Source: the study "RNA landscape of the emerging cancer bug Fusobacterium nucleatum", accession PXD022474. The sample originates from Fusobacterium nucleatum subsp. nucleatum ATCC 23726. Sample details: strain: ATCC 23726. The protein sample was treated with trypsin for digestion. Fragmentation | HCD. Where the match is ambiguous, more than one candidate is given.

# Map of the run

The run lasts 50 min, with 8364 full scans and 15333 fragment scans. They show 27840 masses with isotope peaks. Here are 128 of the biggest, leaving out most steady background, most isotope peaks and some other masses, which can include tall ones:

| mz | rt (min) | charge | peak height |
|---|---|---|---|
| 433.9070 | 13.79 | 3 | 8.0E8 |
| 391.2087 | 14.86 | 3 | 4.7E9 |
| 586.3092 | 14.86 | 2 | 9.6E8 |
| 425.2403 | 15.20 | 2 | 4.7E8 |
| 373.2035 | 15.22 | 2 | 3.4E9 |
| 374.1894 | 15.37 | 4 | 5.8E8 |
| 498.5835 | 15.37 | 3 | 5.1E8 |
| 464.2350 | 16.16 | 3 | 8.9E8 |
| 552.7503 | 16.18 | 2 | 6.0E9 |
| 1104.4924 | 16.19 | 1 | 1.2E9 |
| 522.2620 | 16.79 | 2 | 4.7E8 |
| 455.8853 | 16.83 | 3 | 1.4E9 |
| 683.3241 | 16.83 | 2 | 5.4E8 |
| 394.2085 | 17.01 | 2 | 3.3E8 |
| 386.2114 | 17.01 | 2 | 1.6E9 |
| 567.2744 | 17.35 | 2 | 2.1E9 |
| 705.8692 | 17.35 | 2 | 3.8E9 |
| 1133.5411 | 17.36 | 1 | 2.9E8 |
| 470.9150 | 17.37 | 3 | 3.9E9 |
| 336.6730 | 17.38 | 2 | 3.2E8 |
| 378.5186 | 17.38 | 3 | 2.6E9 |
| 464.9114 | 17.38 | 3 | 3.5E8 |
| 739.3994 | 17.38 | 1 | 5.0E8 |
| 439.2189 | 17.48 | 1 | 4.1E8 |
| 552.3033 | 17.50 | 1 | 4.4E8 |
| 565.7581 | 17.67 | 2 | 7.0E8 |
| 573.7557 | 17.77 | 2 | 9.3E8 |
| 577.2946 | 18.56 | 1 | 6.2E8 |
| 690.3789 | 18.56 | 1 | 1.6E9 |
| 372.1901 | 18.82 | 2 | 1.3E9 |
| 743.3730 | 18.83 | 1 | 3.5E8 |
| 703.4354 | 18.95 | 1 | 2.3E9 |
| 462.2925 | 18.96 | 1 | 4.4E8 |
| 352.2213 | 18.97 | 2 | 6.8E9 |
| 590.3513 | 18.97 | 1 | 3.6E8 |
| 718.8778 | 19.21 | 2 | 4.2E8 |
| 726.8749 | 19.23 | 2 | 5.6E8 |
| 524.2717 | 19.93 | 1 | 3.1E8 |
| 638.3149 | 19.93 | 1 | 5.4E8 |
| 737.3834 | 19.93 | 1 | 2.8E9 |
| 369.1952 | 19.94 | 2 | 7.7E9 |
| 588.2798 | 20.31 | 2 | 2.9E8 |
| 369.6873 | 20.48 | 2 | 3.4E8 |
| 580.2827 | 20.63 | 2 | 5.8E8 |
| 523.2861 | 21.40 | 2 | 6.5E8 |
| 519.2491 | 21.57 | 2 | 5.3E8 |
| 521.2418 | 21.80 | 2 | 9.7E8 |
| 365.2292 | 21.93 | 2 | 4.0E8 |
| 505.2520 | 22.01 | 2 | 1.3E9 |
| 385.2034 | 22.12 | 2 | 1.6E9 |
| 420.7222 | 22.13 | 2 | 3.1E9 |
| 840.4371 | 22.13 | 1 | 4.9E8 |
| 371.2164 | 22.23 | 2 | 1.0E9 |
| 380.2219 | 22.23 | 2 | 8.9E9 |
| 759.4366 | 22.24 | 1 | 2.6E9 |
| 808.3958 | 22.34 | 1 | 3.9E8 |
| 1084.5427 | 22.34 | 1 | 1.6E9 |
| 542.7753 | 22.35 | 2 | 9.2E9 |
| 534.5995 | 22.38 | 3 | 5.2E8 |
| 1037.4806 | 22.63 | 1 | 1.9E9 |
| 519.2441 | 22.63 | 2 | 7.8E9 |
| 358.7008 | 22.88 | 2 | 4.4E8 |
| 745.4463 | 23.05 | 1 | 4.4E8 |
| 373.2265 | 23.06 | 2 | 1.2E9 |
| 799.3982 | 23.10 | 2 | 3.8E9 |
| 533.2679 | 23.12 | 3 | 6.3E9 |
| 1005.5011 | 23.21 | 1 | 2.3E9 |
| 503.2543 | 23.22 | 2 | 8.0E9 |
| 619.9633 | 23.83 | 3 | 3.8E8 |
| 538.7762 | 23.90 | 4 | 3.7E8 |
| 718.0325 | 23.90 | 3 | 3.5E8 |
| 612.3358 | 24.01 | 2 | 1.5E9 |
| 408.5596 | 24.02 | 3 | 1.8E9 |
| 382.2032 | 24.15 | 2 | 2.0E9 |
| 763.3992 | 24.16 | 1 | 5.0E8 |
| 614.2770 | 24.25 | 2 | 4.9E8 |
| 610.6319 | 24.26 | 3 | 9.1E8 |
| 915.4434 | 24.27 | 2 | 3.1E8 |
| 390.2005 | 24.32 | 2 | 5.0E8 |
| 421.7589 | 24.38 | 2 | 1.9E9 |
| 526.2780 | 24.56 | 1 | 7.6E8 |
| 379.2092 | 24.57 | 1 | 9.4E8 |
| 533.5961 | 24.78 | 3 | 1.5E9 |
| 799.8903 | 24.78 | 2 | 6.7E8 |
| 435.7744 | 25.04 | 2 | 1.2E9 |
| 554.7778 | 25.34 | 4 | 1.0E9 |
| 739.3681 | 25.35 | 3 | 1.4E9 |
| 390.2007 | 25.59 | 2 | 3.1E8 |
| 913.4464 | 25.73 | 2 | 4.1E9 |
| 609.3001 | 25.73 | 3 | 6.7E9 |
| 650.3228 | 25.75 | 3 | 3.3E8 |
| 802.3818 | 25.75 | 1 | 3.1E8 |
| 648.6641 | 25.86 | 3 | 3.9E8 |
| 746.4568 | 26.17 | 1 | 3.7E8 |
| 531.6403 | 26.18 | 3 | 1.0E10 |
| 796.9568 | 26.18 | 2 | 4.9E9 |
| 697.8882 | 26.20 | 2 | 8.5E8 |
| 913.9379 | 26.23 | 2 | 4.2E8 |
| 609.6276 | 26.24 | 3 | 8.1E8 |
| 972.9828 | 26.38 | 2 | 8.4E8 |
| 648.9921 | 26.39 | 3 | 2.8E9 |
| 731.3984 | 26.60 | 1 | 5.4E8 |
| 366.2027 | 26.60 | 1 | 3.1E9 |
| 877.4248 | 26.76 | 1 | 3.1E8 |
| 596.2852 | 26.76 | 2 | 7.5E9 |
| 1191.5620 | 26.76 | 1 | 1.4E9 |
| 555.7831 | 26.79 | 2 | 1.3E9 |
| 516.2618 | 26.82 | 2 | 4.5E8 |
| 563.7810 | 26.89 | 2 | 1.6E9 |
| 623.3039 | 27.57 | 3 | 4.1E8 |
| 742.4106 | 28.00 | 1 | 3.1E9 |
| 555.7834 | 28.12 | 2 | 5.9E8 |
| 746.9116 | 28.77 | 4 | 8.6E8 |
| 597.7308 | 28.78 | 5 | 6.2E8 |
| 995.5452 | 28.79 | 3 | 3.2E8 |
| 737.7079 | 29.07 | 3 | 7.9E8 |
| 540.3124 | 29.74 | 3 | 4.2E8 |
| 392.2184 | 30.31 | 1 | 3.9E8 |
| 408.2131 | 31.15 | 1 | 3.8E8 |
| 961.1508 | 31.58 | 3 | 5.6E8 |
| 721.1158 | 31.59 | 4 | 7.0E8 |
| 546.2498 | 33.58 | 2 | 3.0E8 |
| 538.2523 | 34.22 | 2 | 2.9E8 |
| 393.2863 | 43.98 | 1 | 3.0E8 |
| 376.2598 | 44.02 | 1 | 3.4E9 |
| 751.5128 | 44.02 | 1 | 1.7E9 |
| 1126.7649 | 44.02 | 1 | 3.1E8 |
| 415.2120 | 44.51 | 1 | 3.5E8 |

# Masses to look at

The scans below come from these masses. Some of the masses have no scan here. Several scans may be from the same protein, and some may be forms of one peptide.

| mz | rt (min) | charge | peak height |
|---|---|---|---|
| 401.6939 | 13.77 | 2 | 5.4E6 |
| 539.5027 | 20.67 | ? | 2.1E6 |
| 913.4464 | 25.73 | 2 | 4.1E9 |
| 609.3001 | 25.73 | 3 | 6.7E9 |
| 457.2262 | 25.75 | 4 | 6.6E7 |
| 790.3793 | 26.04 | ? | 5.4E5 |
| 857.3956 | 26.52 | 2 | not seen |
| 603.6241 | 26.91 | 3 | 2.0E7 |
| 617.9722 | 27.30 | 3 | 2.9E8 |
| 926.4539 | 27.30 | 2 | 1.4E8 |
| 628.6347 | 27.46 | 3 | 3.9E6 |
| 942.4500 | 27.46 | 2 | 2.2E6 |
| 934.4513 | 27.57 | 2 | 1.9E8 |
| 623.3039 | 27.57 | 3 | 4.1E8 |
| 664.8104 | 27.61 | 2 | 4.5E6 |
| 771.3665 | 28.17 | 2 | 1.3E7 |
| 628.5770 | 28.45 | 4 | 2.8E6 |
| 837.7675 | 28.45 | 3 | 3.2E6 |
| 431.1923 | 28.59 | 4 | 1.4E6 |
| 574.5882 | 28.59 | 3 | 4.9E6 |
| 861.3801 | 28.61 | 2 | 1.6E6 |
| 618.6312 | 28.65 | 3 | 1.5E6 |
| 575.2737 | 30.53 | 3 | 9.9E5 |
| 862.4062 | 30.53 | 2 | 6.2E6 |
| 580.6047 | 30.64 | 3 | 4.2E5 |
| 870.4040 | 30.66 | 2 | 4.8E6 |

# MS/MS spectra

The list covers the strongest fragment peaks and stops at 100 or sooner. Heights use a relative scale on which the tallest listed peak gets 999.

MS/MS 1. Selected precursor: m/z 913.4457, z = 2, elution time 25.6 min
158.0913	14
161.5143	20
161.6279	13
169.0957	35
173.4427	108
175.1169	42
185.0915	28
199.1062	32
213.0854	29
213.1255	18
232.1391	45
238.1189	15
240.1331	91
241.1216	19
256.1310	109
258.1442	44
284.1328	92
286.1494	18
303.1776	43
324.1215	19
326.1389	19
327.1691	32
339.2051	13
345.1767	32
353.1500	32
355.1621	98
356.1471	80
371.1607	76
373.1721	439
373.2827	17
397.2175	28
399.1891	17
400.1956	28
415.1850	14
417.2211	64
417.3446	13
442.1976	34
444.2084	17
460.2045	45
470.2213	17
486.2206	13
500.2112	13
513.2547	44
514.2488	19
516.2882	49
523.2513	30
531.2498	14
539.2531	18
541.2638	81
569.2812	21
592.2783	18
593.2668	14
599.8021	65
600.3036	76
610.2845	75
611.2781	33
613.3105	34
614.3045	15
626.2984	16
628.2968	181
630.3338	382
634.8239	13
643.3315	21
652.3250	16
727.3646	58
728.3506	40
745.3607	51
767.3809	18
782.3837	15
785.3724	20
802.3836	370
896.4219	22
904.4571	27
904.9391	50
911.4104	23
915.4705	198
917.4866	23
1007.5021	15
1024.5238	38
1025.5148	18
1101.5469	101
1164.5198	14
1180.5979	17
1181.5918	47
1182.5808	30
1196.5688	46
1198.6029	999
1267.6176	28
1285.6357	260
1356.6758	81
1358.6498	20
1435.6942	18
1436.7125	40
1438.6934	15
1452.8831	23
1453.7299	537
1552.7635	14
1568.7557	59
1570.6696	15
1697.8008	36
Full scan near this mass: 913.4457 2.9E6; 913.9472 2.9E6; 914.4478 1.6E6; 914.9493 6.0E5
Sequences that fit: {"KEDPASPWLGDNVNAGR": "99%"}
Peak assignments: 1198.6029 y11 | 1453.7299 y14 | 373.1721 b3 | 630.3338 y6 | 802.3836 y8 | 1285.6357 y12 | 915.4705 y9 | 628.2968 b6 | 256.1310 internal PAS | 1101.5469 y10 | 355.1621 b3-H2O | 240.1331 b2-H2O | 541.2638 b5 | 1356.6758 y13 | 356.1471 b3-NH3 | 600.3036 a6 | 610.2845 b6-H2O | 599.8021 y11++ | 417.2211 y4 | 1568.7557 y15 | 727.3646 y14++ | 745.3607 y7 | 904.9391 precursor-NH3++ | 516.2882 y5 | 1181.5918 y11-NH3 | 1196.5688 b11 | 232.1391 y2 | 258.1442 b2 | 303.1776 y3 | 175.1169 y1 | 1436.7125 y14-NH3 | 1024.5238 b9 | 1697.8008 y16 | 169.0957 internal PA | 613.3105 y6-NH3 | 611.2781 b6-NH3 | 345.1767 a3 | 523.2513 b5-H2O | 213.0854 internal DP | 185.0915 internal SP | 1267.6176 y12-H2O | 400.1956 y4-NH3 | 904.4571 precursor-H2O++ | 911.4104 b8 | 241.1216 b2-NH3 | 1435.6942 y14-H2O | 286.1494 y3-NH3 | 1180.5979 y11-H2O | 470.2213 b4 | 238.1189 internal PAS-H2O | 1007.5021 b9-NH3 | 158.0913 y1-NH3

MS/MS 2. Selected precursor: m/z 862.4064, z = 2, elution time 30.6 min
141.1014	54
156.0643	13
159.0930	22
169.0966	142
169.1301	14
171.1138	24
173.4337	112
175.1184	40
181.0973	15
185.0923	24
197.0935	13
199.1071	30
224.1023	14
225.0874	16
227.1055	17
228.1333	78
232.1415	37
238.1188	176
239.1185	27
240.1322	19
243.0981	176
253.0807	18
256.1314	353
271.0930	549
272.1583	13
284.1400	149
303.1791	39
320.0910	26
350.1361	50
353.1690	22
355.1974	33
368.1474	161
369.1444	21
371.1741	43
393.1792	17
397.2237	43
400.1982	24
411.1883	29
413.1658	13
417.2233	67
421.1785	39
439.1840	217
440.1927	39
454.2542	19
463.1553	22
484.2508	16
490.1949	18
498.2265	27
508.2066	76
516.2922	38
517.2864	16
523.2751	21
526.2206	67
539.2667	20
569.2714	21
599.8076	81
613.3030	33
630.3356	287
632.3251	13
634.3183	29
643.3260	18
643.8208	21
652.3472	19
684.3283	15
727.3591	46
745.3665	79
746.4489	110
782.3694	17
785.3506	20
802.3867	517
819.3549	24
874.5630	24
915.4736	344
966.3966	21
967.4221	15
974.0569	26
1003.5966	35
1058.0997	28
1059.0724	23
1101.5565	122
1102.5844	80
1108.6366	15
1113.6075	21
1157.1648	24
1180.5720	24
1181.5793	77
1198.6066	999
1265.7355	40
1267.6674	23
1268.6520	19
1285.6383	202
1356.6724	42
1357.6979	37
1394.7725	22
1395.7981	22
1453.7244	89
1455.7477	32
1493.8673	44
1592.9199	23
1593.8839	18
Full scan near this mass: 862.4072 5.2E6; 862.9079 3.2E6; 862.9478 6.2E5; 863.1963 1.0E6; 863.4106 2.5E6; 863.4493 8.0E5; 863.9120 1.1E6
Against scan 1, the neutral mass is about 102.08 Da lighter. The peaks in common include scan 1's y9, y10, y11, y11++, y12, y13, y14 and y14++. Moved by the same mass: scan 1's b2 to 156.0643 (b1 here), b3 to 271.0930 (b2 here), b4 to 368.1474 (b3 here), b5 to 439.1840 (b4 here), b6 to 526.2206 (b5 here).
Sequences that fit: {"(+26)-EDPASPWLGDNVNAGR": "90%"}
Peak assignments: 1198.6066 y11 | 271.0930 b2 | 802.3867 y8 | 256.1314 internal PAS | 915.4736 y9 | 630.3356 y6 | 439.1840 b4 | 1285.6383 y12 | 238.1188 internal PAS-H2O | 243.0981 a2 | 368.1474 b3 | 284.1400 internal PW | 169.0966 internal PA | 1101.5565 y10 | 1453.7244 y14 | 599.8076 y11++ | 745.3665 y7 | 1181.5793 y11-NH3 | 508.2066 b5-H2O | 526.2206 b5 | 417.2233 y4 | 141.1014 internal PA-CO | 350.1361 b3-H2O | 727.3591 y14++ | 371.1741 internal SPW | 397.2237 internal PWL | 1356.6724 y13 | 175.1184 y1 | 303.1791 y3 | 421.1785 b4-H2O | 516.2922 y5 | 232.1415 y2 | 613.3030 y6-NH3 | 634.3183 y12-H2O++ | 411.1883 a4 | 498.2265 a5 | 185.0923 internal SP | 171.1138 internal LG | 400.1982 y4-NH3 | 159.0930 imm(W) | 569.2714 internal PWLGD | 539.2667 internal PASPW | 785.3506 y8-NH3 | 652.3472 internal PASPWL | 253.0807 b2-H2O | 643.3260 y12++ | 393.1792 y8-NH3++ | 156.0643 b1

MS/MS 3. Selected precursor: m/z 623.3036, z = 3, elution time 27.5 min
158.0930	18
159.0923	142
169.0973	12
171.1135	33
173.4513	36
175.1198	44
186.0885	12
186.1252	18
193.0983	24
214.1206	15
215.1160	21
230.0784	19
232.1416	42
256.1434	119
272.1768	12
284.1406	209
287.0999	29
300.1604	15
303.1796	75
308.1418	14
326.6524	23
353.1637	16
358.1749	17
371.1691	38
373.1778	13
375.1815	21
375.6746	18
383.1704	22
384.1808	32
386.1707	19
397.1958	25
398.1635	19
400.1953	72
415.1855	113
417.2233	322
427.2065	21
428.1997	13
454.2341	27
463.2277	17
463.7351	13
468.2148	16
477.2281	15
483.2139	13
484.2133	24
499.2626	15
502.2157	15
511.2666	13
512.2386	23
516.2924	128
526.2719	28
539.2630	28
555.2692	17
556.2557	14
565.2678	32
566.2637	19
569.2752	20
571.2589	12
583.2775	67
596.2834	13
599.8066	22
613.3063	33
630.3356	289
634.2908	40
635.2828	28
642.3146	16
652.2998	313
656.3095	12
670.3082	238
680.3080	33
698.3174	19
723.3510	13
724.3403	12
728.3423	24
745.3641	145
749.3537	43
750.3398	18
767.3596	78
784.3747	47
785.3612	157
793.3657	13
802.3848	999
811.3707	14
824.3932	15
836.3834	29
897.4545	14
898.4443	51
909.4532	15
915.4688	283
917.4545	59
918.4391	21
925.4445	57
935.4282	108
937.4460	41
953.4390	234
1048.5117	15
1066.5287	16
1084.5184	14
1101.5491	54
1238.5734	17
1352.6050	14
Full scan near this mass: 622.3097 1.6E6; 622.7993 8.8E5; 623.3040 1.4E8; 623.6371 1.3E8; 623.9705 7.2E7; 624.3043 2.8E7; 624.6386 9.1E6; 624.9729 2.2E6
Relative to scan 1, this peptide measures about 42.01 Da heavier. Shared peaks include that scan's y4, y5, y6, y7, y8, y9, y10 and y11++. Moved by the same mass: scan 1's b2 to 300.1604, b3 to 415.1855, b4 to 512.2386, b5 to 583.2775, b6 to 670.3082.
Sequences that fit: {"(ac)-KEDPASPWLGDNVNAGR": "90%"}
Peak assignments: 802.3848 y8 | 417.2233 y4 | 652.2998 b6-H2O | 630.3356 y6 | 915.4688 y9 | 670.3082 b6 | 953.4390 b8 | 284.1406 internal PW | 785.3612 y8-NH3 | 745.3641 y7 | 159.0923 imm(W) | 516.2924 y5 | 415.1855 b3 | 935.4282 b8-H2O | 767.3596 b7 | 303.1796 y3 | 400.1953 y4-NH3 | 583.2775 b5 | 925.4445 a8 | 1101.5491 y10 | 898.4443 y9-NH3 | 784.3747 y8-H2O | 175.1198 y1 | 749.3537 b7-H2O | 232.1416 y2 | 613.3063 y6-NH3 | 171.1135 b1 | 565.2678 b5-H2O | 384.1808 b7++ | 287.0999 internal GDN | 539.2630 internal PASPW | 728.3423 y7-NH3 | 512.2386 b4 | 326.6524 b6-H2O++ | 599.8066 y11++ | 375.1815 b7-H2O++ | 215.1160 y2-NH3 | 569.2752 internal PWLGD | 386.1707 internal GDNV | 230.0784 internal DN | 398.1635 b3-NH3 | 750.3398 b7-NH3 | 158.0930 y1-NH3 | 375.6746 b7-NH3++ | 186.1252 internal NV-CO | 1238.5734 b11 | 642.3146 a6 | 468.2148 b8-H2O++ | 1066.5287 b9 | 214.1206 internal NV | 300.1604 b2 | 499.2626 y5-NH3 | 1048.5117 b9-H2O | 477.2281 b8++ | 1084.5184 y10-NH3 | 897.4545 y9-H2O | 1352.6050 b12 | 186.0885 internal NA | 169.0973 internal PA

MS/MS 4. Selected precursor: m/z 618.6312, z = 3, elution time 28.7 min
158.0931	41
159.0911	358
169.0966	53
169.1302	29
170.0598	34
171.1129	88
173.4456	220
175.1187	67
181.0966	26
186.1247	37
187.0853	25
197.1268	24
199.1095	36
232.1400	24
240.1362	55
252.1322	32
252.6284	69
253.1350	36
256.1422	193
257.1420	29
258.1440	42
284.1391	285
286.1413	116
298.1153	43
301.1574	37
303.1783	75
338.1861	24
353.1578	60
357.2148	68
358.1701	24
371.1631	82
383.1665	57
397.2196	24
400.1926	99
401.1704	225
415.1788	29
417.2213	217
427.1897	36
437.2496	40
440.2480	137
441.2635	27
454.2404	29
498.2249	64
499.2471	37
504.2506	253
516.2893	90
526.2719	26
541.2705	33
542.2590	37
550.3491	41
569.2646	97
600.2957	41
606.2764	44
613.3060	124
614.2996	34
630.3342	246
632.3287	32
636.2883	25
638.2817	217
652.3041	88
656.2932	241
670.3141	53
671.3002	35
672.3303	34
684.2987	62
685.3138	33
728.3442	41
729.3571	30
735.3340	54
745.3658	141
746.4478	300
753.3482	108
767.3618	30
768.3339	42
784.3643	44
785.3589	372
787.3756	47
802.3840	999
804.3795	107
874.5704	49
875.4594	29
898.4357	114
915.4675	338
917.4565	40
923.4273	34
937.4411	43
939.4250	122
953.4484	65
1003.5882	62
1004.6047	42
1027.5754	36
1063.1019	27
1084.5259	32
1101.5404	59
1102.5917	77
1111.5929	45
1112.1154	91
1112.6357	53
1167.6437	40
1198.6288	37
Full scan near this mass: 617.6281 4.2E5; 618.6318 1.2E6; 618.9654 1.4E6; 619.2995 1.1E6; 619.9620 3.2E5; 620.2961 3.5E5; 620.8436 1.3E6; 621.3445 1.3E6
Relative to scan 1, the neutral mass is about 27.99 Da heavier. The peaks in common include scan 1's y3, y4, y5, y6, y7, y8, y9 and y10. Shifted by that mass: scan 1's b2 to 286.1413, b3 to 401.1704, b4 to 498.2249, b5 to 569.2646, b6 to 656.2932.
Sequences that fit: {"(fo)-KEDPASPWLGDNVNAGR": "75%", "K(fo)EDPASPWLGDNVNAGR": "15%"}
The doubt is over which residue is modified.
Peak assignments (best match): 802.3840 y8 | 785.3589 y8-NH3 | 159.0911 imm(W) | 915.4675 y9 | 284.1391 internal PW | 630.3342 y6 | 656.2932 b6 | 401.1704 b3 | 638.2817 b6-H2O | 417.2213 y4 | 745.3658 y7 | 613.3060 y6-NH3 | 939.4250 b8 | 286.1413 b2 | 898.4357 y9-NH3 | 753.3482 b7 | 400.1926 y4-NH3 | 569.2646 b5 | 516.2893 y5 | 171.1129 internal LG | 303.1783 y3 | 175.1187 y1 | 498.2249 b4 | 1101.5404 y10 | 735.3340 b7-H2O | 169.0966 internal PA | 670.3141 y13-NH3++ | 784.3643 y8-H2O | 258.1440 a2 | 728.3442 y7-NH3 | 158.0931 y1-NH3 | 1084.5259 y10-NH3 | 767.3618 b14-H2O++ | 232.1400 y2

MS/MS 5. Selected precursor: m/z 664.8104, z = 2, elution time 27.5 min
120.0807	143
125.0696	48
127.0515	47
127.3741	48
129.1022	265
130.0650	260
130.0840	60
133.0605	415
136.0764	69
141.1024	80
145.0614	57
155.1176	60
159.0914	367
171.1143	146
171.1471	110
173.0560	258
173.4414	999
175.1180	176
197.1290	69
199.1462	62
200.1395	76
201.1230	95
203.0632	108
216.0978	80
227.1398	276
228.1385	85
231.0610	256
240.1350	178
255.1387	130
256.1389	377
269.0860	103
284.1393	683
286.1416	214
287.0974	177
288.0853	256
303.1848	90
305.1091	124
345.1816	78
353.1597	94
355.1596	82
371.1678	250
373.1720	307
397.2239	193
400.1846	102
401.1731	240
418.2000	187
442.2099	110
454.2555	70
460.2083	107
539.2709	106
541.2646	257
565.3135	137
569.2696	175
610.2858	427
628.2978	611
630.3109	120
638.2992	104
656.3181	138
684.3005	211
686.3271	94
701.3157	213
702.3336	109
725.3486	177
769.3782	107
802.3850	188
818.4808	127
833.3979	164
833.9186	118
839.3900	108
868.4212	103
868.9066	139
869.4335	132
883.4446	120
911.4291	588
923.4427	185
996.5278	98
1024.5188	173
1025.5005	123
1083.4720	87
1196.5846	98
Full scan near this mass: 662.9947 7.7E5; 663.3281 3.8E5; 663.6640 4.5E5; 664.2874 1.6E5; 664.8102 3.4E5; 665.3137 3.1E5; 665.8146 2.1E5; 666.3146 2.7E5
Relative to scan 1, this peptide measures about 497.27 Da lighter. Shared peaks include that scan's b3, b5, b6, b8 and b9. Moved by the same mass: scan 1's y6 to 133.0605 (y1 here), y8 to 305.1091 (y3 here), y9 to 418.2000 (y4 here), y11 to 701.3157 (y6 here).
Sequences that fit: {"KEDPASPWLGDN": "99%"}
Peak assignments: 628.2978 b6 | 911.4291 b8 | 610.2858 b6-H2O | 133.0605 y1 | 159.0914 imm(W) | 373.1720 b3 | 541.2646 b5 | 231.0610 y2-NH3 | 288.0853 y3-NH3 | 401.1731 y4-NH3 | 286.1416 internal LGD | 701.3157 y6 | 684.3005 y6-NH3 | 397.2239 internal PWL | 418.2000 y4 | 240.1350 b2-H2O | 287.0974 y3-H2O | 725.3486 b7 | 569.2696 internal PWLGD | 1024.5188 b9 | 305.1091 y3 | 442.2099 internal ASPW | 400.1846 y4-H2O | 355.1596 b3-H2O | 345.1816 a3

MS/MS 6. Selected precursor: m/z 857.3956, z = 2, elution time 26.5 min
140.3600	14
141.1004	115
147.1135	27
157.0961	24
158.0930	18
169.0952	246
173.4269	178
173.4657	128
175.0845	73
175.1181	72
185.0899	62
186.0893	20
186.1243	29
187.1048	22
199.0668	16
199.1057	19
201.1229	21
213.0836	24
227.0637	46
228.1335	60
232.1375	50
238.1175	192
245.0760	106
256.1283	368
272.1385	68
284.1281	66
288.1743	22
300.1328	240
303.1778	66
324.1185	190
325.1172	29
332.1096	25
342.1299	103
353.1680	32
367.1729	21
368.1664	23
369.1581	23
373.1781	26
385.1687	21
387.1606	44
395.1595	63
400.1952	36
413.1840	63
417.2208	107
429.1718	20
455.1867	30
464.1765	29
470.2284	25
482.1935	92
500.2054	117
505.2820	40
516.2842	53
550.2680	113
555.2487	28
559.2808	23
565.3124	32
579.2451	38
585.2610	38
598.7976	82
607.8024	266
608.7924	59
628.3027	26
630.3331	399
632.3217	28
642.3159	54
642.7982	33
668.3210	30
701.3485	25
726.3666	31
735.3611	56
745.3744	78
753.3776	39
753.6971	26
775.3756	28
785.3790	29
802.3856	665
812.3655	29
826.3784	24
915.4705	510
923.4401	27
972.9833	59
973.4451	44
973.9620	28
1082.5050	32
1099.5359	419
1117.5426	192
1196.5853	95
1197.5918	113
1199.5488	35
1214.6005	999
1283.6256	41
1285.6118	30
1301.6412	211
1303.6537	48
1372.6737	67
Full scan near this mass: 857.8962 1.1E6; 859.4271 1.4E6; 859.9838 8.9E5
Against scan 2, the neutral mass is about 10.02 Da lighter. The peaks in common include scan 2's y1, y2, y3, y4, y5, y6, y8 and y9.
Sequences that fit: {"EDPASPW(ox)LGDNVNAGR": "90%"}
Peak assignments: 1214.6005 y11 | 802.3856 y8 | 915.4705 y9 | 1099.5359 y10-H2O | 630.3331 y6 | 256.1283 internal PAS | 607.8024 y11++ | 300.1328 internal PW(ox) | 1301.6412 y12 | 1117.5426 y10 | 238.1175 internal PAS-H2O | 324.1185 b3-H2O | 500.2054 b5 | 1197.5918 y11-H2O isotope | 550.2680 y10-H2O++ | 417.2208 y4 | 245.0760 b2 | 342.1299 b3 | 1196.5853 y11-H2O | 482.1935 b5-H2O | 598.7976 y11-H2O++ | 175.1181 y1 | 272.1385 internal PW(ox)-CO | 1372.6737 y13 | 303.1778 y3 | 395.1595 b4-H2O | 735.3611 y14++ | 642.3159 y12-H2O++ | 516.2842 y5 | 232.1375 y2 | 227.0637 b2-H2O | 1283.6256 y12-H2O | 579.2451 b6-H2O | 400.1952 y4-NH3 | 642.7982 y12-NH3++ | 726.3666 y14-H2O++ | 559.2808 y10++ | 186.0893 internal NA | 158.0930 y1-NH3

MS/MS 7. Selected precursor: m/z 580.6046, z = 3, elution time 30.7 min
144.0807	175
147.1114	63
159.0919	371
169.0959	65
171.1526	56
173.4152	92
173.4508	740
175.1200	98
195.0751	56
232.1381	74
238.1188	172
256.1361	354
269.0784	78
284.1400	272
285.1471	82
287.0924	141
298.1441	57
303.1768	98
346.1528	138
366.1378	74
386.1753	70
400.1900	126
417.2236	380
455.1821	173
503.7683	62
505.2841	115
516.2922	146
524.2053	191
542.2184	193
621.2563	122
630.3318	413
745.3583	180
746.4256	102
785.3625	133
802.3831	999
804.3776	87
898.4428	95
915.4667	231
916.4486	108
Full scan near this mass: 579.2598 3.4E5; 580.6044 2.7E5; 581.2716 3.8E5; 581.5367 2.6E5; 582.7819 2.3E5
Compared with scan 3, this peptide measures about 128.10 Da lighter. Shared peaks include that scan's y2, y3, y4, y5, y6, y7, y8 and y9. Moved by the same mass: that scan's b3 to 287.0924 (b2 here), b5 to 455.1821 (b4 here), b6 to 542.2184 (b5 here).
Sequences that fit: {"(ac)-EDPASPWLGDNVNAGR": "90%"}
Peak assignments: 802.3831 y8 | 630.3318 y6 | 417.2236 y4 | 159.0919 imm(W) | 284.1400 internal PW | 915.4667 y9 | 542.2184 b5 | 524.2053 b5-H2O | 745.3583 y7 | 455.1821 b4 | 516.2922 y5 | 287.0924 b2 | 785.3625 y8-NH3 | 400.1900 y4-NH3 | 621.2563 b6-H2O | 303.1768 y3 | 175.1200 y1 | 898.4428 y9-NH3 | 269.0784 b2-H2O | 232.1381 y2

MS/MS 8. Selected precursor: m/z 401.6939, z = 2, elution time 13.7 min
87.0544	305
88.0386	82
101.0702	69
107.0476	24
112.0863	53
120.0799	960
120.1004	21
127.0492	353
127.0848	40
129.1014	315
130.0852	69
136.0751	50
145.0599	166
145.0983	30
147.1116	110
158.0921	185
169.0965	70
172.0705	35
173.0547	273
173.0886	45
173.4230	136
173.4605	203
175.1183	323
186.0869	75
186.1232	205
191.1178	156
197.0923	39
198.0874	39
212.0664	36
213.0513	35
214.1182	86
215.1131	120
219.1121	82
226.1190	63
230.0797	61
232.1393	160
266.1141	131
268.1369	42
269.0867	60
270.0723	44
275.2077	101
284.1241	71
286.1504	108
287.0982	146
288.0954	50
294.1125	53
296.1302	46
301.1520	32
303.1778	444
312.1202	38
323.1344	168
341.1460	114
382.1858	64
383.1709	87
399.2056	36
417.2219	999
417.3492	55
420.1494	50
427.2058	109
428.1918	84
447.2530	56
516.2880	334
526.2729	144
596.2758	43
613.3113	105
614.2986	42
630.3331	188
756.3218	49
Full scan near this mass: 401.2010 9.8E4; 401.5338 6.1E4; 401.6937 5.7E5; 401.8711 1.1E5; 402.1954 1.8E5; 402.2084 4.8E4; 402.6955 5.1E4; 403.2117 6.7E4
Relative to scan 1, the neutral mass is about 1023.50 Da lighter. The peaks in common include that scan's y1, y2, y3, y4, y5 and y6.
Sequences that fit: {"GDNVNAGR": "99%"}
Peak assignments: 417.2219 y4 | 303.1778 y3 | 516.2880 y5 | 175.1183 y1 | 87.0544 imm(N) | 173.0547 b2 | 630.3331 y6 | 158.0921 y1-NH3 | 145.0599 a2 | 232.1393 y2 | 287.0982 b3 | 215.1131 y2-NH3 | 286.1504 y3-NH3 | 613.3113 y6-NH3 | 88.0386 imm(D) | 269.0867 b3-H2O | 112.0863 imm(R-NH3) | 270.0723 b3-NH3

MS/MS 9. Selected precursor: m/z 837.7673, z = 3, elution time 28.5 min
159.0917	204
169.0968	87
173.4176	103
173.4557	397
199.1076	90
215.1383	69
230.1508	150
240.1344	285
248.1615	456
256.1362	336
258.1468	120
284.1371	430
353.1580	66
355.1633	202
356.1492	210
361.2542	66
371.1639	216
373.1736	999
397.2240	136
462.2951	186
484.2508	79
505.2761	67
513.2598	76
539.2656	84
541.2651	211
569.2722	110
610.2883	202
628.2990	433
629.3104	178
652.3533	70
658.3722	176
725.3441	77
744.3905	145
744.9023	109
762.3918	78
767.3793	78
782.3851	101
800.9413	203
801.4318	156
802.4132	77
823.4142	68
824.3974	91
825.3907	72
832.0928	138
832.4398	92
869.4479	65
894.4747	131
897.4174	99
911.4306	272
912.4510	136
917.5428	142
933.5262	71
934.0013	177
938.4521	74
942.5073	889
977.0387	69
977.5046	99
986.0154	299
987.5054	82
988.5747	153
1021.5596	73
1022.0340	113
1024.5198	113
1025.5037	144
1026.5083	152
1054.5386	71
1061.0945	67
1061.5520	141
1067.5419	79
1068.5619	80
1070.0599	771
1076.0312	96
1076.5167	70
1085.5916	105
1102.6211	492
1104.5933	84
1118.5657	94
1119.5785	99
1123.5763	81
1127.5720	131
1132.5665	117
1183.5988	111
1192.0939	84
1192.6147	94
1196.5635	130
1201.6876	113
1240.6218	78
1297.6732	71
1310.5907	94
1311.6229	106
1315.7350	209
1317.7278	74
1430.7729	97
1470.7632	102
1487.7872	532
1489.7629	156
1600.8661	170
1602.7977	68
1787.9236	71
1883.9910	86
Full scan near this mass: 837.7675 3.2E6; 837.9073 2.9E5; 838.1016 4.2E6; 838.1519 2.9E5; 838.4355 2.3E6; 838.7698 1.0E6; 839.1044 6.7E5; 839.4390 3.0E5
Against scan 1, the neutral mass is about 685.40 Da heavier. Shared peaks include that scan's b2, b3, b5, b6, b8, b9 and b11. Moved by the same mass: that scan's y2 to 917.5428 (y8 here), y3 to 988.5747 (y9 here), y4 to 1102.6211 (y10 here), y5 to 1201.6876 (y11 here), y6 to 1315.7350 (y12 here).
Sequences that fit: {"KEDPASPWLGDNVNAGRLQ(deam)TLTK": "95%"}
Peak assignments: 373.1736 b3 | 942.5073 y17++ | 1070.0599 y20++ | 1487.7872 y14 | 1102.6211 y10 | 248.1615 y2 | 628.2990 b6 | 986.0154 y18++ | 240.1344 b2-H2O | 911.4306 b8 | 541.2651 b5 | 356.1492 b3-NH3 | 1315.7350 y12 | 159.0917 imm(W) | 800.9413 y15++ | 355.1633 b3-H2O | 610.2883 b6-H2O | 462.2951 y4 | 934.0013 y17-NH3++ | 658.3722 y12++ | 1600.8661 y15 | 988.5747 y9 | 230.1508 a2 | 744.3905 y14++ | 1025.5037 b19++ | 917.5428 y8 | 1061.5520 y20-NH3++ | 832.0928 precursor-NH3+++ | 397.2240 internal PWL | 1127.5720 y21++ | 1196.5635 b11 | 258.1468 b2 | 1132.5665 b21++ | 1024.5198 b9 | 1201.6876 y11 | 1183.5988 y22-NH3++ | 569.2722 internal PWLGD | 1085.5916 y10-NH3 | 1470.7632 y14-NH3 | 977.5046 y18-NH3++ | 1430.7729 y13 | 1076.0312 b20++ | 1310.5907 b12 | 1118.5657 y21-H2O++ | 169.0968 internal PA | 1883.9910 y17 | 539.2656 internal PASPW | 1192.0939 y22++ | 1123.5763 b21-H2O++ | 725.3441 b7 | 215.1383 internal TL

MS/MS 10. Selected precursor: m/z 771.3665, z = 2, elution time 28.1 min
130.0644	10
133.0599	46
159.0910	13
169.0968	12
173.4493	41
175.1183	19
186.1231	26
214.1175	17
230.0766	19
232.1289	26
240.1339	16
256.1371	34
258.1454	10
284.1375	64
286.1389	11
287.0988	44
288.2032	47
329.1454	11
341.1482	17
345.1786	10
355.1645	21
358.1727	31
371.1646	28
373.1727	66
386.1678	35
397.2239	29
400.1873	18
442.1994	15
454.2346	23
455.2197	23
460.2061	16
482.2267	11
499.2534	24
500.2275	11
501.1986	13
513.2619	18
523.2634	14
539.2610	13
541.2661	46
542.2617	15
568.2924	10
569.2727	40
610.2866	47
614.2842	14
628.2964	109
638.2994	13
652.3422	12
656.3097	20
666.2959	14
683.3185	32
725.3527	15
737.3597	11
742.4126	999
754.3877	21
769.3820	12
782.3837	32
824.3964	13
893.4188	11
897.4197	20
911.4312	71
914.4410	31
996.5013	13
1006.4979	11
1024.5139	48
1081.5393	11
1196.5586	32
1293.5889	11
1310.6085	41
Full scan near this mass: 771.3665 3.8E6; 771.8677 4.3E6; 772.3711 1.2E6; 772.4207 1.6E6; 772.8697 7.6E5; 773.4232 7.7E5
Compared with scan 5, this peptide measures about 213.11 Da heavier. The peaks in common include that scan's b3, b5, b6, b7, b8, b9 and y1. Shifted by that mass: scan 5's y6 to 914.4410 (y8 here).
Sequences that fit: {"KEDPASPWLGDNVN": "99%"}
Peak assignments: 628.2964 b6 | 911.4312 b8 | 373.1727 b3 | 1024.5139 b9 | 610.2866 b6-H2O | 541.2661 b5 | 133.0599 y1 | 287.0988 internal GDN | 1310.6085 b12 | 569.2727 internal PWLGD | 386.1678 internal GDNV | 683.3185 internal PWLGDN | 1196.5586 b11 | 914.4410 y8 | 397.2239 internal PWL | 232.1289 y2 | 355.1645 b3-H2O | 897.4197 y8-NH3 | 400.1873 internal LGDN | 214.1175 y2-H2O | 240.1339 b2-H2O | 725.3527 b7 | 614.2842 y6-NH3 | 159.0910 imm(W) | 501.1986 y5-NH3 | 539.2610 internal PASPW | 1293.5889 b12-NH3 | 1006.4979 b9-H2O | 1081.5393 b10 | 286.1389 internal LGD | 329.1454 y3-NH3 | 893.4188 b8-H2O | 258.1454 b2 | 345.1786 a3

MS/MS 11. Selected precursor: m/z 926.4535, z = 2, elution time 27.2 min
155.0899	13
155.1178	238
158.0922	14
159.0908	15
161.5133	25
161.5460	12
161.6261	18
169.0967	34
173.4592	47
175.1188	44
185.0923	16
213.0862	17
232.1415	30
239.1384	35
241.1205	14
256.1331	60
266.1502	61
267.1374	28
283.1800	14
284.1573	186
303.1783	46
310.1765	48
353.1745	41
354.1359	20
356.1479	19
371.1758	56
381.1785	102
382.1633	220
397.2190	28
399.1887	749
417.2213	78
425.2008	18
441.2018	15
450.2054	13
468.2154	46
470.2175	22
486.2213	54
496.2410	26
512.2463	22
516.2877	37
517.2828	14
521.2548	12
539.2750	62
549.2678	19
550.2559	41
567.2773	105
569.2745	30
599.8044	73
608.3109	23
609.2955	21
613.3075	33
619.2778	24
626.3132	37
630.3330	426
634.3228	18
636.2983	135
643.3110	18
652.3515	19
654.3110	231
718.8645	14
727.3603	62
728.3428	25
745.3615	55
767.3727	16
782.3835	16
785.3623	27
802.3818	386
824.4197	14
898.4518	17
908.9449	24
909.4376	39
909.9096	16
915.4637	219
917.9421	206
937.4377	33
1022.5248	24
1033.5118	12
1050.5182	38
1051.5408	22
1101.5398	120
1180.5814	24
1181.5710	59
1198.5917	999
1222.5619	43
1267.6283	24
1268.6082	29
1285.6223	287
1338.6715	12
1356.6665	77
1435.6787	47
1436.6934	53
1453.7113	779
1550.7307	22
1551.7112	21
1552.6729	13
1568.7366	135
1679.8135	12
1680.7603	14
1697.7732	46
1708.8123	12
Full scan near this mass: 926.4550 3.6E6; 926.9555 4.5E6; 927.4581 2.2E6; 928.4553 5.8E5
Compared with scan 1, this peptide measures about 26.02 Da heavier. Recurring here: scan 1's y11, y11++, y12, y13, y14, y14++, y15 and y16. Shifted by that mass: scan 1's b2 to 284.1573, b3 to 399.1887, b4 to 496.2410, b5 to 567.2773, b6 to 654.3110.
Sequences that fit: {"(+26)-KEDPASPWLGDNVNAGR": "90%"}
Peak assignments: 1198.5917 y11 | 1453.7113 y14 | 399.1887 b3 | 630.3330 y6 | 802.3818 y8 | 1285.6223 y12 | 155.1178 b1 | 654.3110 b6 | 382.1633 b3-NH3 | 915.4637 y9 | 917.9421 precursor-NH3++ | 284.1573 b2 | 636.2983 b6-H2O | 1568.7366 y15 | 1101.5398 y10 | 567.2773 b5 | 381.1785 b3-H2O | 417.2213 y4 | 1356.6665 y13 | 599.8044 y11++ | 727.3603 y14++ | 266.1502 b2-H2O | 1181.5710 y11-NH3 | 745.3615 y7 | 1436.6934 y14-NH3 | 1435.6787 b13 | 1697.7732 y16 | 303.1783 y3 | 175.1188 y1 | 1222.5619 b11 | 550.2559 b5-NH3 | 1050.5182 b9 | 516.2877 y5 | 626.3132 a6 | 169.0967 internal PA | 613.3075 y6-NH3 | 937.4377 b8 | 232.1415 y2 | 569.2745 internal PWLGD | 1268.6082 y12-NH3 | 267.1374 b2-NH3 | 785.3623 y8-NH3 | 496.2410 b4 | 728.3428 y7-NH3 | 1180.5814 y11-H2O | 1267.6283 y12-H2O | 1022.5248 a9 | 1550.7307 y15-H2O | 1551.7112 y15-NH3 | 549.2678 b5-H2O | 634.3228 y12-H2O++ | 643.3110 y12++ | 898.4518 y9-NH3 | 213.0862 internal DP | 185.0923 internal SP | 159.0908 imm(W) | 1680.7603 y16-NH3 | 158.0922 y1-NH3 | 1033.5118 b9-NH3 | 1338.6715 y13-H2O

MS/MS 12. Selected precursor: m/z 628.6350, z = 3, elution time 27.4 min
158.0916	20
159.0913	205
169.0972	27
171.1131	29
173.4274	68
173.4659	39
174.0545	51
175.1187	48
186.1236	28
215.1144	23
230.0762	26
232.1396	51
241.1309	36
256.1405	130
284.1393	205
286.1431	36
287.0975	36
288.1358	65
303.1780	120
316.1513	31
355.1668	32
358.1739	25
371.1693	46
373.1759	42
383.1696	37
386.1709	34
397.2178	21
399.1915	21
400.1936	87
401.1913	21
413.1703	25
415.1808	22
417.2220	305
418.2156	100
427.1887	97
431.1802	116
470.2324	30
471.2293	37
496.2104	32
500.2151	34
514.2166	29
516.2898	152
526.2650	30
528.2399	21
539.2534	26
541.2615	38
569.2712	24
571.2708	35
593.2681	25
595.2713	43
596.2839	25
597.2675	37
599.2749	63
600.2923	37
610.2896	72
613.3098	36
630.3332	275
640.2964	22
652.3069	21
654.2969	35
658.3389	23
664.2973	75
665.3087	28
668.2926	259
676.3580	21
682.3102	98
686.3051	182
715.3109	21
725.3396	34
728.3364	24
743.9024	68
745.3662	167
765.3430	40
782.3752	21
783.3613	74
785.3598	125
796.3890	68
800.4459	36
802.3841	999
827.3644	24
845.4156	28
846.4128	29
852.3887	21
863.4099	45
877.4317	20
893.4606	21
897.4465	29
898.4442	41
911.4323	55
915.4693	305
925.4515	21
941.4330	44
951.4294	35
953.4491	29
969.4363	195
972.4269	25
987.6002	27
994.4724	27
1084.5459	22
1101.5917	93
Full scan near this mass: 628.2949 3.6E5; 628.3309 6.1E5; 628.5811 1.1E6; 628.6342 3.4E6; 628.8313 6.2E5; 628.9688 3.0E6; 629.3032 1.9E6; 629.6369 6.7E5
Relative to scan 1, this peptide measures about 58.01 Da heavier. Recurring here: that scan's y2, y3, y4, y5, y6, y7, y8 and y9. Moved by the same mass: scan 1's b2 to 316.1513, b3 to 431.1802, b4 to 528.2399, b5 to 599.2749, b6 to 686.3051.
Sequences that fit: {"K(cm)EDPASPWLGDNVNAGR": "60%", "(cm)-KEDPASPWLGDNVNAGR": "10%"}
The doubt is over which residue is modified.
Peak assignments (best match): 802.3841 y8 | 417.2220 y4 | 915.4693 y9 | 630.3332 y6 | 668.2926 b6-H2O | 284.1393 internal PW | 159.0913 imm(W) | 969.4363 b8 | 686.3051 b6 | 745.3662 y7 | 516.2898 y5 | 785.3598 y8-NH3 | 303.1780 y3 | 431.1802 b3 | 400.1936 y4-NH3 | 783.3613 b7 | 599.2749 b5 | 232.1396 y2 | 175.1187 y1 | 898.4442 y9-NH3 | 765.3430 b7-H2O | 383.1696 b7-H2O++ | 613.3098 y6-NH3 | 287.0975 internal GDN | 286.1431 internal LGD | 571.2708 a5 | 951.4294 b8-H2O | 725.3396 b13-H2O++ | 386.1709 internal GDNV | 316.1513 b2 | 171.1131 internal LG | 897.4465 y9-H2O | 169.0972 internal PA | 230.0762 internal DN | 413.1703 b3-H2O | 569.2712 internal PWLGD | 728.3364 y7-NH3 | 215.1144 y2-NH3 | 528.2399 b4 | 158.0916 y1-NH3

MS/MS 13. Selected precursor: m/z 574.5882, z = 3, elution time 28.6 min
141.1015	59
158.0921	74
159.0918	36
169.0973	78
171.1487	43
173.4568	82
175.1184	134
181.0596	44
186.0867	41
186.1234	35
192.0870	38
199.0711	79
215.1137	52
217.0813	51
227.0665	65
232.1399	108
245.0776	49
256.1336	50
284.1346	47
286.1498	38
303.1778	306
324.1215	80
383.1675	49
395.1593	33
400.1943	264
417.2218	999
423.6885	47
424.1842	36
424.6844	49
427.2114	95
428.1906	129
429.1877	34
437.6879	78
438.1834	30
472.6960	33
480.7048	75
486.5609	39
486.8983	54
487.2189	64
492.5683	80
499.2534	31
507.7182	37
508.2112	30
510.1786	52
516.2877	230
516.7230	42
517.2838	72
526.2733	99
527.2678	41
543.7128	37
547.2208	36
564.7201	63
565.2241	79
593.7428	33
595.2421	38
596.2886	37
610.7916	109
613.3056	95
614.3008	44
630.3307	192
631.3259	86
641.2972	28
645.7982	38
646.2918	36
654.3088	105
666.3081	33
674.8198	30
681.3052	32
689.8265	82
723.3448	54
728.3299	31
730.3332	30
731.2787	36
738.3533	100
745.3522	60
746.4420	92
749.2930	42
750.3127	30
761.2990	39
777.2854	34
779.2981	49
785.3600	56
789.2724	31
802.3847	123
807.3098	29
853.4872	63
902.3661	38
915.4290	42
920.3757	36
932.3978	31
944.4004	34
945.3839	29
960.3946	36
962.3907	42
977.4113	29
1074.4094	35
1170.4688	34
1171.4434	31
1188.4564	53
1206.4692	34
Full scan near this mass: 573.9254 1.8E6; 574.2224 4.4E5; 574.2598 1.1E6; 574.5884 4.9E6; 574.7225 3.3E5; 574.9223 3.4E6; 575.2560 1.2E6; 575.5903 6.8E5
Against scan 2, the neutral mass is about 2.06 Da lighter. The peaks in common include scan 2's y1, y2, y3, y4, y5, y6, y7 and y8.
Sequences that fit: {"EDPASPWLGDNVNAGR + an aluminium ion in place of three protons (+23.958 Da) (site open)": "90%"}
Peak assignments: 417.2218 y4 | 303.1778 y3 | 400.1943 y4-NH3 | 516.2877 y5 | 630.3307 y6 | 175.1184 y1 | 802.3847 y8 | 232.1399 y2 | 613.3056 y6-NH3 | 169.0973 internal PA | 158.0921 y1-NH3 | 745.3522 y7 | 141.1015 internal PA-CO | 785.3600 y8-NH3 | 1188.4564 b11-H2O | 215.1137 y2-NH3 | 186.0867 internal NA | 286.1498 y3-NH3 | 902.3661 b8-H2O | 159.0918 imm(W) | 920.3757 b8 | 1074.4094 b10-H2O | 1206.4692 b11 | 789.2724 b7-H2O | 499.2534 y5-NH3 | 728.3299 y7-NH3 | 977.4113 b9

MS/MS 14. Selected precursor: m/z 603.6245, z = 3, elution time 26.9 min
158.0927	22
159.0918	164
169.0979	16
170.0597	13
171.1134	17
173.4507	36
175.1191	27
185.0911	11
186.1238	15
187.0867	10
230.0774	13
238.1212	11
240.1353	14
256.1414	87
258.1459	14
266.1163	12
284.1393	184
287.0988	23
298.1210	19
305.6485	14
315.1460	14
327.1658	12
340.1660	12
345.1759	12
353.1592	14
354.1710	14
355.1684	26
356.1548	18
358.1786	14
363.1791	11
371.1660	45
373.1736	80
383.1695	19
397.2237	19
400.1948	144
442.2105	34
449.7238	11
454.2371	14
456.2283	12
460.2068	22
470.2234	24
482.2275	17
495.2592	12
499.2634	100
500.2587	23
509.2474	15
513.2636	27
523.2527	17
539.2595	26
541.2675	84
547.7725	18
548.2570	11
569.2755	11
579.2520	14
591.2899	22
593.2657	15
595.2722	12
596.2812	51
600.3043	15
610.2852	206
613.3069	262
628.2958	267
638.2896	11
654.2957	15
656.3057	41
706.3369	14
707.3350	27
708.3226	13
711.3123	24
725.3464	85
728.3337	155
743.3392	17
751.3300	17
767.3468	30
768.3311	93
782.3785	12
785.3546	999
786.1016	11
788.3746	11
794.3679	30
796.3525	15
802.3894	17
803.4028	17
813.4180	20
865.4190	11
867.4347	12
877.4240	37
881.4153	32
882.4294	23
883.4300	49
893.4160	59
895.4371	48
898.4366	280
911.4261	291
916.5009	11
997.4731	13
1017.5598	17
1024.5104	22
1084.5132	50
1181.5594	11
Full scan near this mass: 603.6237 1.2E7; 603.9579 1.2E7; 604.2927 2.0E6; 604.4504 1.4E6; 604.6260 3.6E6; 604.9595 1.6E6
Compared with scan 1, this peptide measures about 17.03 Da lighter. Shared peaks include scan 1's b2, b3, b4, b5, b6, b8, b9 and y1. Moved by the same mass: that scan's y4 to 400.1948, y5 to 499.2634, y6 to 613.3069, y7 to 728.3337, y8 to 785.3546.
Sequences that fit: {"KEDPASPWLGDNVN(-nh3)AGR": "70%"}
Peak assignments: 785.3546 y8 | 911.4261 b8 | 898.4366 y9 | 628.2958 b6 | 613.3069 y6 | 610.2852 b6-H2O | 284.1393 internal PW | 159.0918 imm(W) | 728.3337 y7 | 400.1948 y4 | 499.2634 y5 | 768.3311 y8-NH3 | 725.3464 b7 | 541.2675 b5 | 373.1736 b3 | 893.4160 b8-H2O | 596.2812 y6-NH3 | 1084.5132 y10 | 883.4300 a8 | 442.2105 internal ASPW | 881.4153 y9-NH3 | 767.3468 y8-H2O | 707.3350 b7-H2O | 175.1191 y1 | 539.2595 internal PASPW | 711.3123 y7-NH3 | 470.2234 b4 | 287.0988 internal GDN | 158.0927 y1-NH3 | 1024.5104 b9 | 591.2899 y11++ | 397.2237 internal PWL | 383.1695 y4-NH3 | 356.1548 y7-NH3++ | 171.1134 internal LG | 523.2527 b5-H2O | 169.0979 internal PA | 600.3043 a6 | 354.1710 b7-H2O++ | 240.1353 b2-H2O | 258.1459 b2 | 305.6485 b6-H2O++ | 708.3226 b7-NH3 | 230.0774 internal DN | 345.1759 a3 | 449.7238 y9++ | 1181.5594 y11 | 185.0911 internal SP | 363.1791 b7++ | 569.2755 internal PWLGD | 187.0867 b3++

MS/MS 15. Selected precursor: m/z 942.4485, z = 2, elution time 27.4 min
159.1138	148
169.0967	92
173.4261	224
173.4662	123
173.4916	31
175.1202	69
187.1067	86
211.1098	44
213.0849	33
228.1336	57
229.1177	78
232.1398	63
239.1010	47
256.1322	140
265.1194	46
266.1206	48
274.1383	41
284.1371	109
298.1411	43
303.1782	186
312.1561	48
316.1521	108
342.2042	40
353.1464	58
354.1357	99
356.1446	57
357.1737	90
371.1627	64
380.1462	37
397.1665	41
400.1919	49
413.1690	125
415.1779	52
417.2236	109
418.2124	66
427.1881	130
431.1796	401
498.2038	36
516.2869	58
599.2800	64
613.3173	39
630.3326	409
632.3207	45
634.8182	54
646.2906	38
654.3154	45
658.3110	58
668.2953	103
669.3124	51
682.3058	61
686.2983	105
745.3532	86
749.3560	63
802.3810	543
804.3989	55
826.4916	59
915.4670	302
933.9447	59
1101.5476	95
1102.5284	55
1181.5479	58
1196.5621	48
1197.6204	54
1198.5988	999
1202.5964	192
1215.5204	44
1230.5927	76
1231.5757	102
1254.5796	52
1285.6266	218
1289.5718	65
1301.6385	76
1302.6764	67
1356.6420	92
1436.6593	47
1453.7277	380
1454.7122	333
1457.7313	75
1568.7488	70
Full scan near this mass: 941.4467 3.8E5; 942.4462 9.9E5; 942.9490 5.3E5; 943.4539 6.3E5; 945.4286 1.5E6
Compared with scan 1, this peptide measures about 58.01 Da heavier. Shared peaks include scan 1's y7, y8, y9, y10, y11, y12, y14 and y15. Shifted by that mass: that scan's b2 to 316.1521, b3 to 431.1796, b6 to 686.2983, b11 to 1254.5796.
Sequences that fit: {"K(cm)EDPASPWLGDNVNAGR": "65%", "(cm)-KEDPASPWLGDNVNAGR": "10%"}
The doubt is over which residue is modified.
Peak assignments (best match): 1198.5988 y11 | 802.3810 y8 | 630.3326 y6 | 431.1796 b3 | 1453.7277 y14 | 915.4670 y9 | 1285.6266 y12 | 303.1782 y3 | 159.1138 a1 | 256.1322 internal PAS | 413.1690 b3-H2O | 417.2236 y4 | 316.1521 b2 | 686.2983 b6 | 668.2953 b6-H2O | 1101.5476 y10 | 1356.6420 y13 | 169.0967 internal PA | 745.3532 y7 | 1568.7488 y15 | 175.1202 y1 | 232.1398 y2 | 933.9447 precursor-NH3++ | 1181.5479 y11-NH3 | 516.2869 y5 | 1254.5796 b11 | 400.1919 y4-NH3 | 298.1411 b2-H2O | 613.3173 y6-NH3

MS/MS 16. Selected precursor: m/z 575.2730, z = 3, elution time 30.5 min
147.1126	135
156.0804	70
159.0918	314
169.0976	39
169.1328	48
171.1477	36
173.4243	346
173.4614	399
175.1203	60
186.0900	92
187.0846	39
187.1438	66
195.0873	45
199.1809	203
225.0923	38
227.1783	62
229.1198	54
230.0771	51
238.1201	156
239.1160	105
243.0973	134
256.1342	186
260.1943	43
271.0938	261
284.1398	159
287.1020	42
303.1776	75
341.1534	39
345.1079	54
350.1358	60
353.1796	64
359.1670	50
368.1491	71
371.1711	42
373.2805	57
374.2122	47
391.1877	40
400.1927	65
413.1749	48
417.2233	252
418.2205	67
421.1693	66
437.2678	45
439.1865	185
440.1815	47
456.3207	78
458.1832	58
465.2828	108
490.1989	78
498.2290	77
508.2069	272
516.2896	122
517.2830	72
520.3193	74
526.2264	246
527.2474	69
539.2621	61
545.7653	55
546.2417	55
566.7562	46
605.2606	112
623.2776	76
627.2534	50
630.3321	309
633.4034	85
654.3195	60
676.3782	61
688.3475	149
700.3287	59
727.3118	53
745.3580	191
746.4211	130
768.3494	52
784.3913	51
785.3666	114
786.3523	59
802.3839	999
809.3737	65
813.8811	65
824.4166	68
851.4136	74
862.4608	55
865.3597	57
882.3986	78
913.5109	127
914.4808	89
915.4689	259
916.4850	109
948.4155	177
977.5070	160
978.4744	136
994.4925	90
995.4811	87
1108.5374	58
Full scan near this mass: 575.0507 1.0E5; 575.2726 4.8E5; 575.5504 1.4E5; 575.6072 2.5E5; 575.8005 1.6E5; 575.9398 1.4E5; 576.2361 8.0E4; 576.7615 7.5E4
Same neutral mass as scan 2, at another charge and at about the same time. Recurring here: scan 2's y1, y3, y4, y5, y6, y7, y8 and y9.
Sequences that fit: {"(+26)-EDPASPWLGDNVNAGR": "85%"}
Peak assignments: 802.3839 y8 | 159.0918 imm(W) | 630.3321 y6 | 508.2069 b5-H2O | 271.0938 b2 | 915.4689 y9 | 417.2233 y4 | 526.2264 b5 | 745.3580 y7 | 439.1865 b4 | 243.0973 a2 | 516.2896 y5 | 785.3666 y8-NH3 | 605.2606 b6-H2O | 623.2776 b6 | 303.1776 y3 | 368.1491 b3 | 421.1693 b4-H2O | 400.1927 y4-NH3 | 539.2621 internal PASPW | 350.1358 b3-H2O | 175.1203 y1 | 287.1020 internal GDN | 371.1711 internal SPW

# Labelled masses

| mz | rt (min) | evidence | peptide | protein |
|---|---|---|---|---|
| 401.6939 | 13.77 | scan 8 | GDNVNAGR | Major outer membrane protein (D5RCR8) |
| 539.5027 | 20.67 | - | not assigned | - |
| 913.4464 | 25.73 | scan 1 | KEDPASPWLGDNVNAGR | Major outer membrane protein (D5RCR8) |
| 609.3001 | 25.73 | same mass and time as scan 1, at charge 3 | KEDPASPWLGDNVNAGR | Major outer membrane protein (D5RCR8) |
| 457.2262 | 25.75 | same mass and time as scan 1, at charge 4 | KEDPASPWLGDNVNAGR | Major outer membrane protein (D5RCR8) |
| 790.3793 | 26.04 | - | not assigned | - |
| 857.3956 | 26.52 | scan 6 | EDPASPW(ox)LGDNVNAGR | Major outer membrane protein (D5RCR8) |
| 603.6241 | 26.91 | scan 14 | KEDPASPWLGDNVN(-nh3)AGR (uncertain) | Major outer membrane protein (D5RCR8), if the peptide is right |
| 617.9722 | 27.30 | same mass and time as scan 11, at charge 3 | (+26)-KEDPASPWLGDNVNAGR | Major outer membrane protein (D5RCR8) |
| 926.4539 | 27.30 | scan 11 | (+26)-KEDPASPWLGDNVNAGR | Major outer membrane protein (D5RCR8) |
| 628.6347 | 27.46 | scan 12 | K(cm)EDPASPWLGDNVNAGR (uncertain) | Major outer membrane protein (D5RCR8), if the peptide is right |
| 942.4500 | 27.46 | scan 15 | K(cm)EDPASPWLGDNVNAGR (uncertain) | Major outer membrane protein (D5RCR8), if the peptide is right |
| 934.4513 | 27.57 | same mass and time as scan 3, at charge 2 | (ac)-KEDPASPWLGDNVNAGR | Major outer membrane protein (D5RCR8) |
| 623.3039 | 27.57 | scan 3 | (ac)-KEDPASPWLGDNVNAGR | Major outer membrane protein (D5RCR8) |
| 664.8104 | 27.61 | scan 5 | KEDPASPWLGDN | Major outer membrane protein (D5RCR8) |
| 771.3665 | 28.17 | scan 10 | KEDPASPWLGDNVN | Major outer membrane protein (D5RCR8) |
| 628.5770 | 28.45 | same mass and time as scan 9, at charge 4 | KEDPASPWLGDNVNAGRLQ(deam)TLTK | Major outer membrane protein (D5RCR8) |
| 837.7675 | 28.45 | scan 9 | KEDPASPWLGDNVNAGRLQ(deam)TLTK | Major outer membrane protein (D5RCR8) |
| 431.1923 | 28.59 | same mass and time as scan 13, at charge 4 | EDPASPWLGDNVNAGR + an aluminium ion in place of three protons (+23.958 Da) (site open) | Major outer membrane protein (D5RCR8) |
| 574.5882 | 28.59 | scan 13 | EDPASPWLGDNVNAGR and an aluminium ion in place of three protons (+23.958 Da), position not fixed by the fragments | Major outer membrane protein (D5RCR8) |
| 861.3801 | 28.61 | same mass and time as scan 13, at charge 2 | EDPASPWLGDNVNAGR with an aluminium ion in place of three protons (+23.958 Da) (unlocalised) | Major outer membrane protein (D5RCR8) |
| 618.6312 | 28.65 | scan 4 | (fo)-KEDPASPWLGDNVNAGR (site uncertain) | Major outer membrane protein (D5RCR8) |
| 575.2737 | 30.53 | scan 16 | (+26)-EDPASPWLGDNVNAGR | Major outer membrane protein (D5RCR8) |
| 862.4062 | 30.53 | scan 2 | (+26)-EDPASPWLGDNVNAGR | Major outer membrane protein (D5RCR8) |
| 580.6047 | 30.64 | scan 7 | (ac)-EDPASPWLGDNVNAGR | Major outer membrane protein (D5RCR8) |
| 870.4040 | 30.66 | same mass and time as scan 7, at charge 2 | (ac)-EDPASPWLGDNVNAGR | Major outer membrane protein (D5RCR8) |

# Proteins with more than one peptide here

- Scans 1, 2, 3, 4, 5, 6, 7, 8, 9, 10, 11, 13 and 16: 6 peptides of Major outer membrane protein (HMPREF0397_1003, D5RCR8). These scans cover residues 77-99 of its 368 residues. Scans 12, 14 and 15 may belong here too.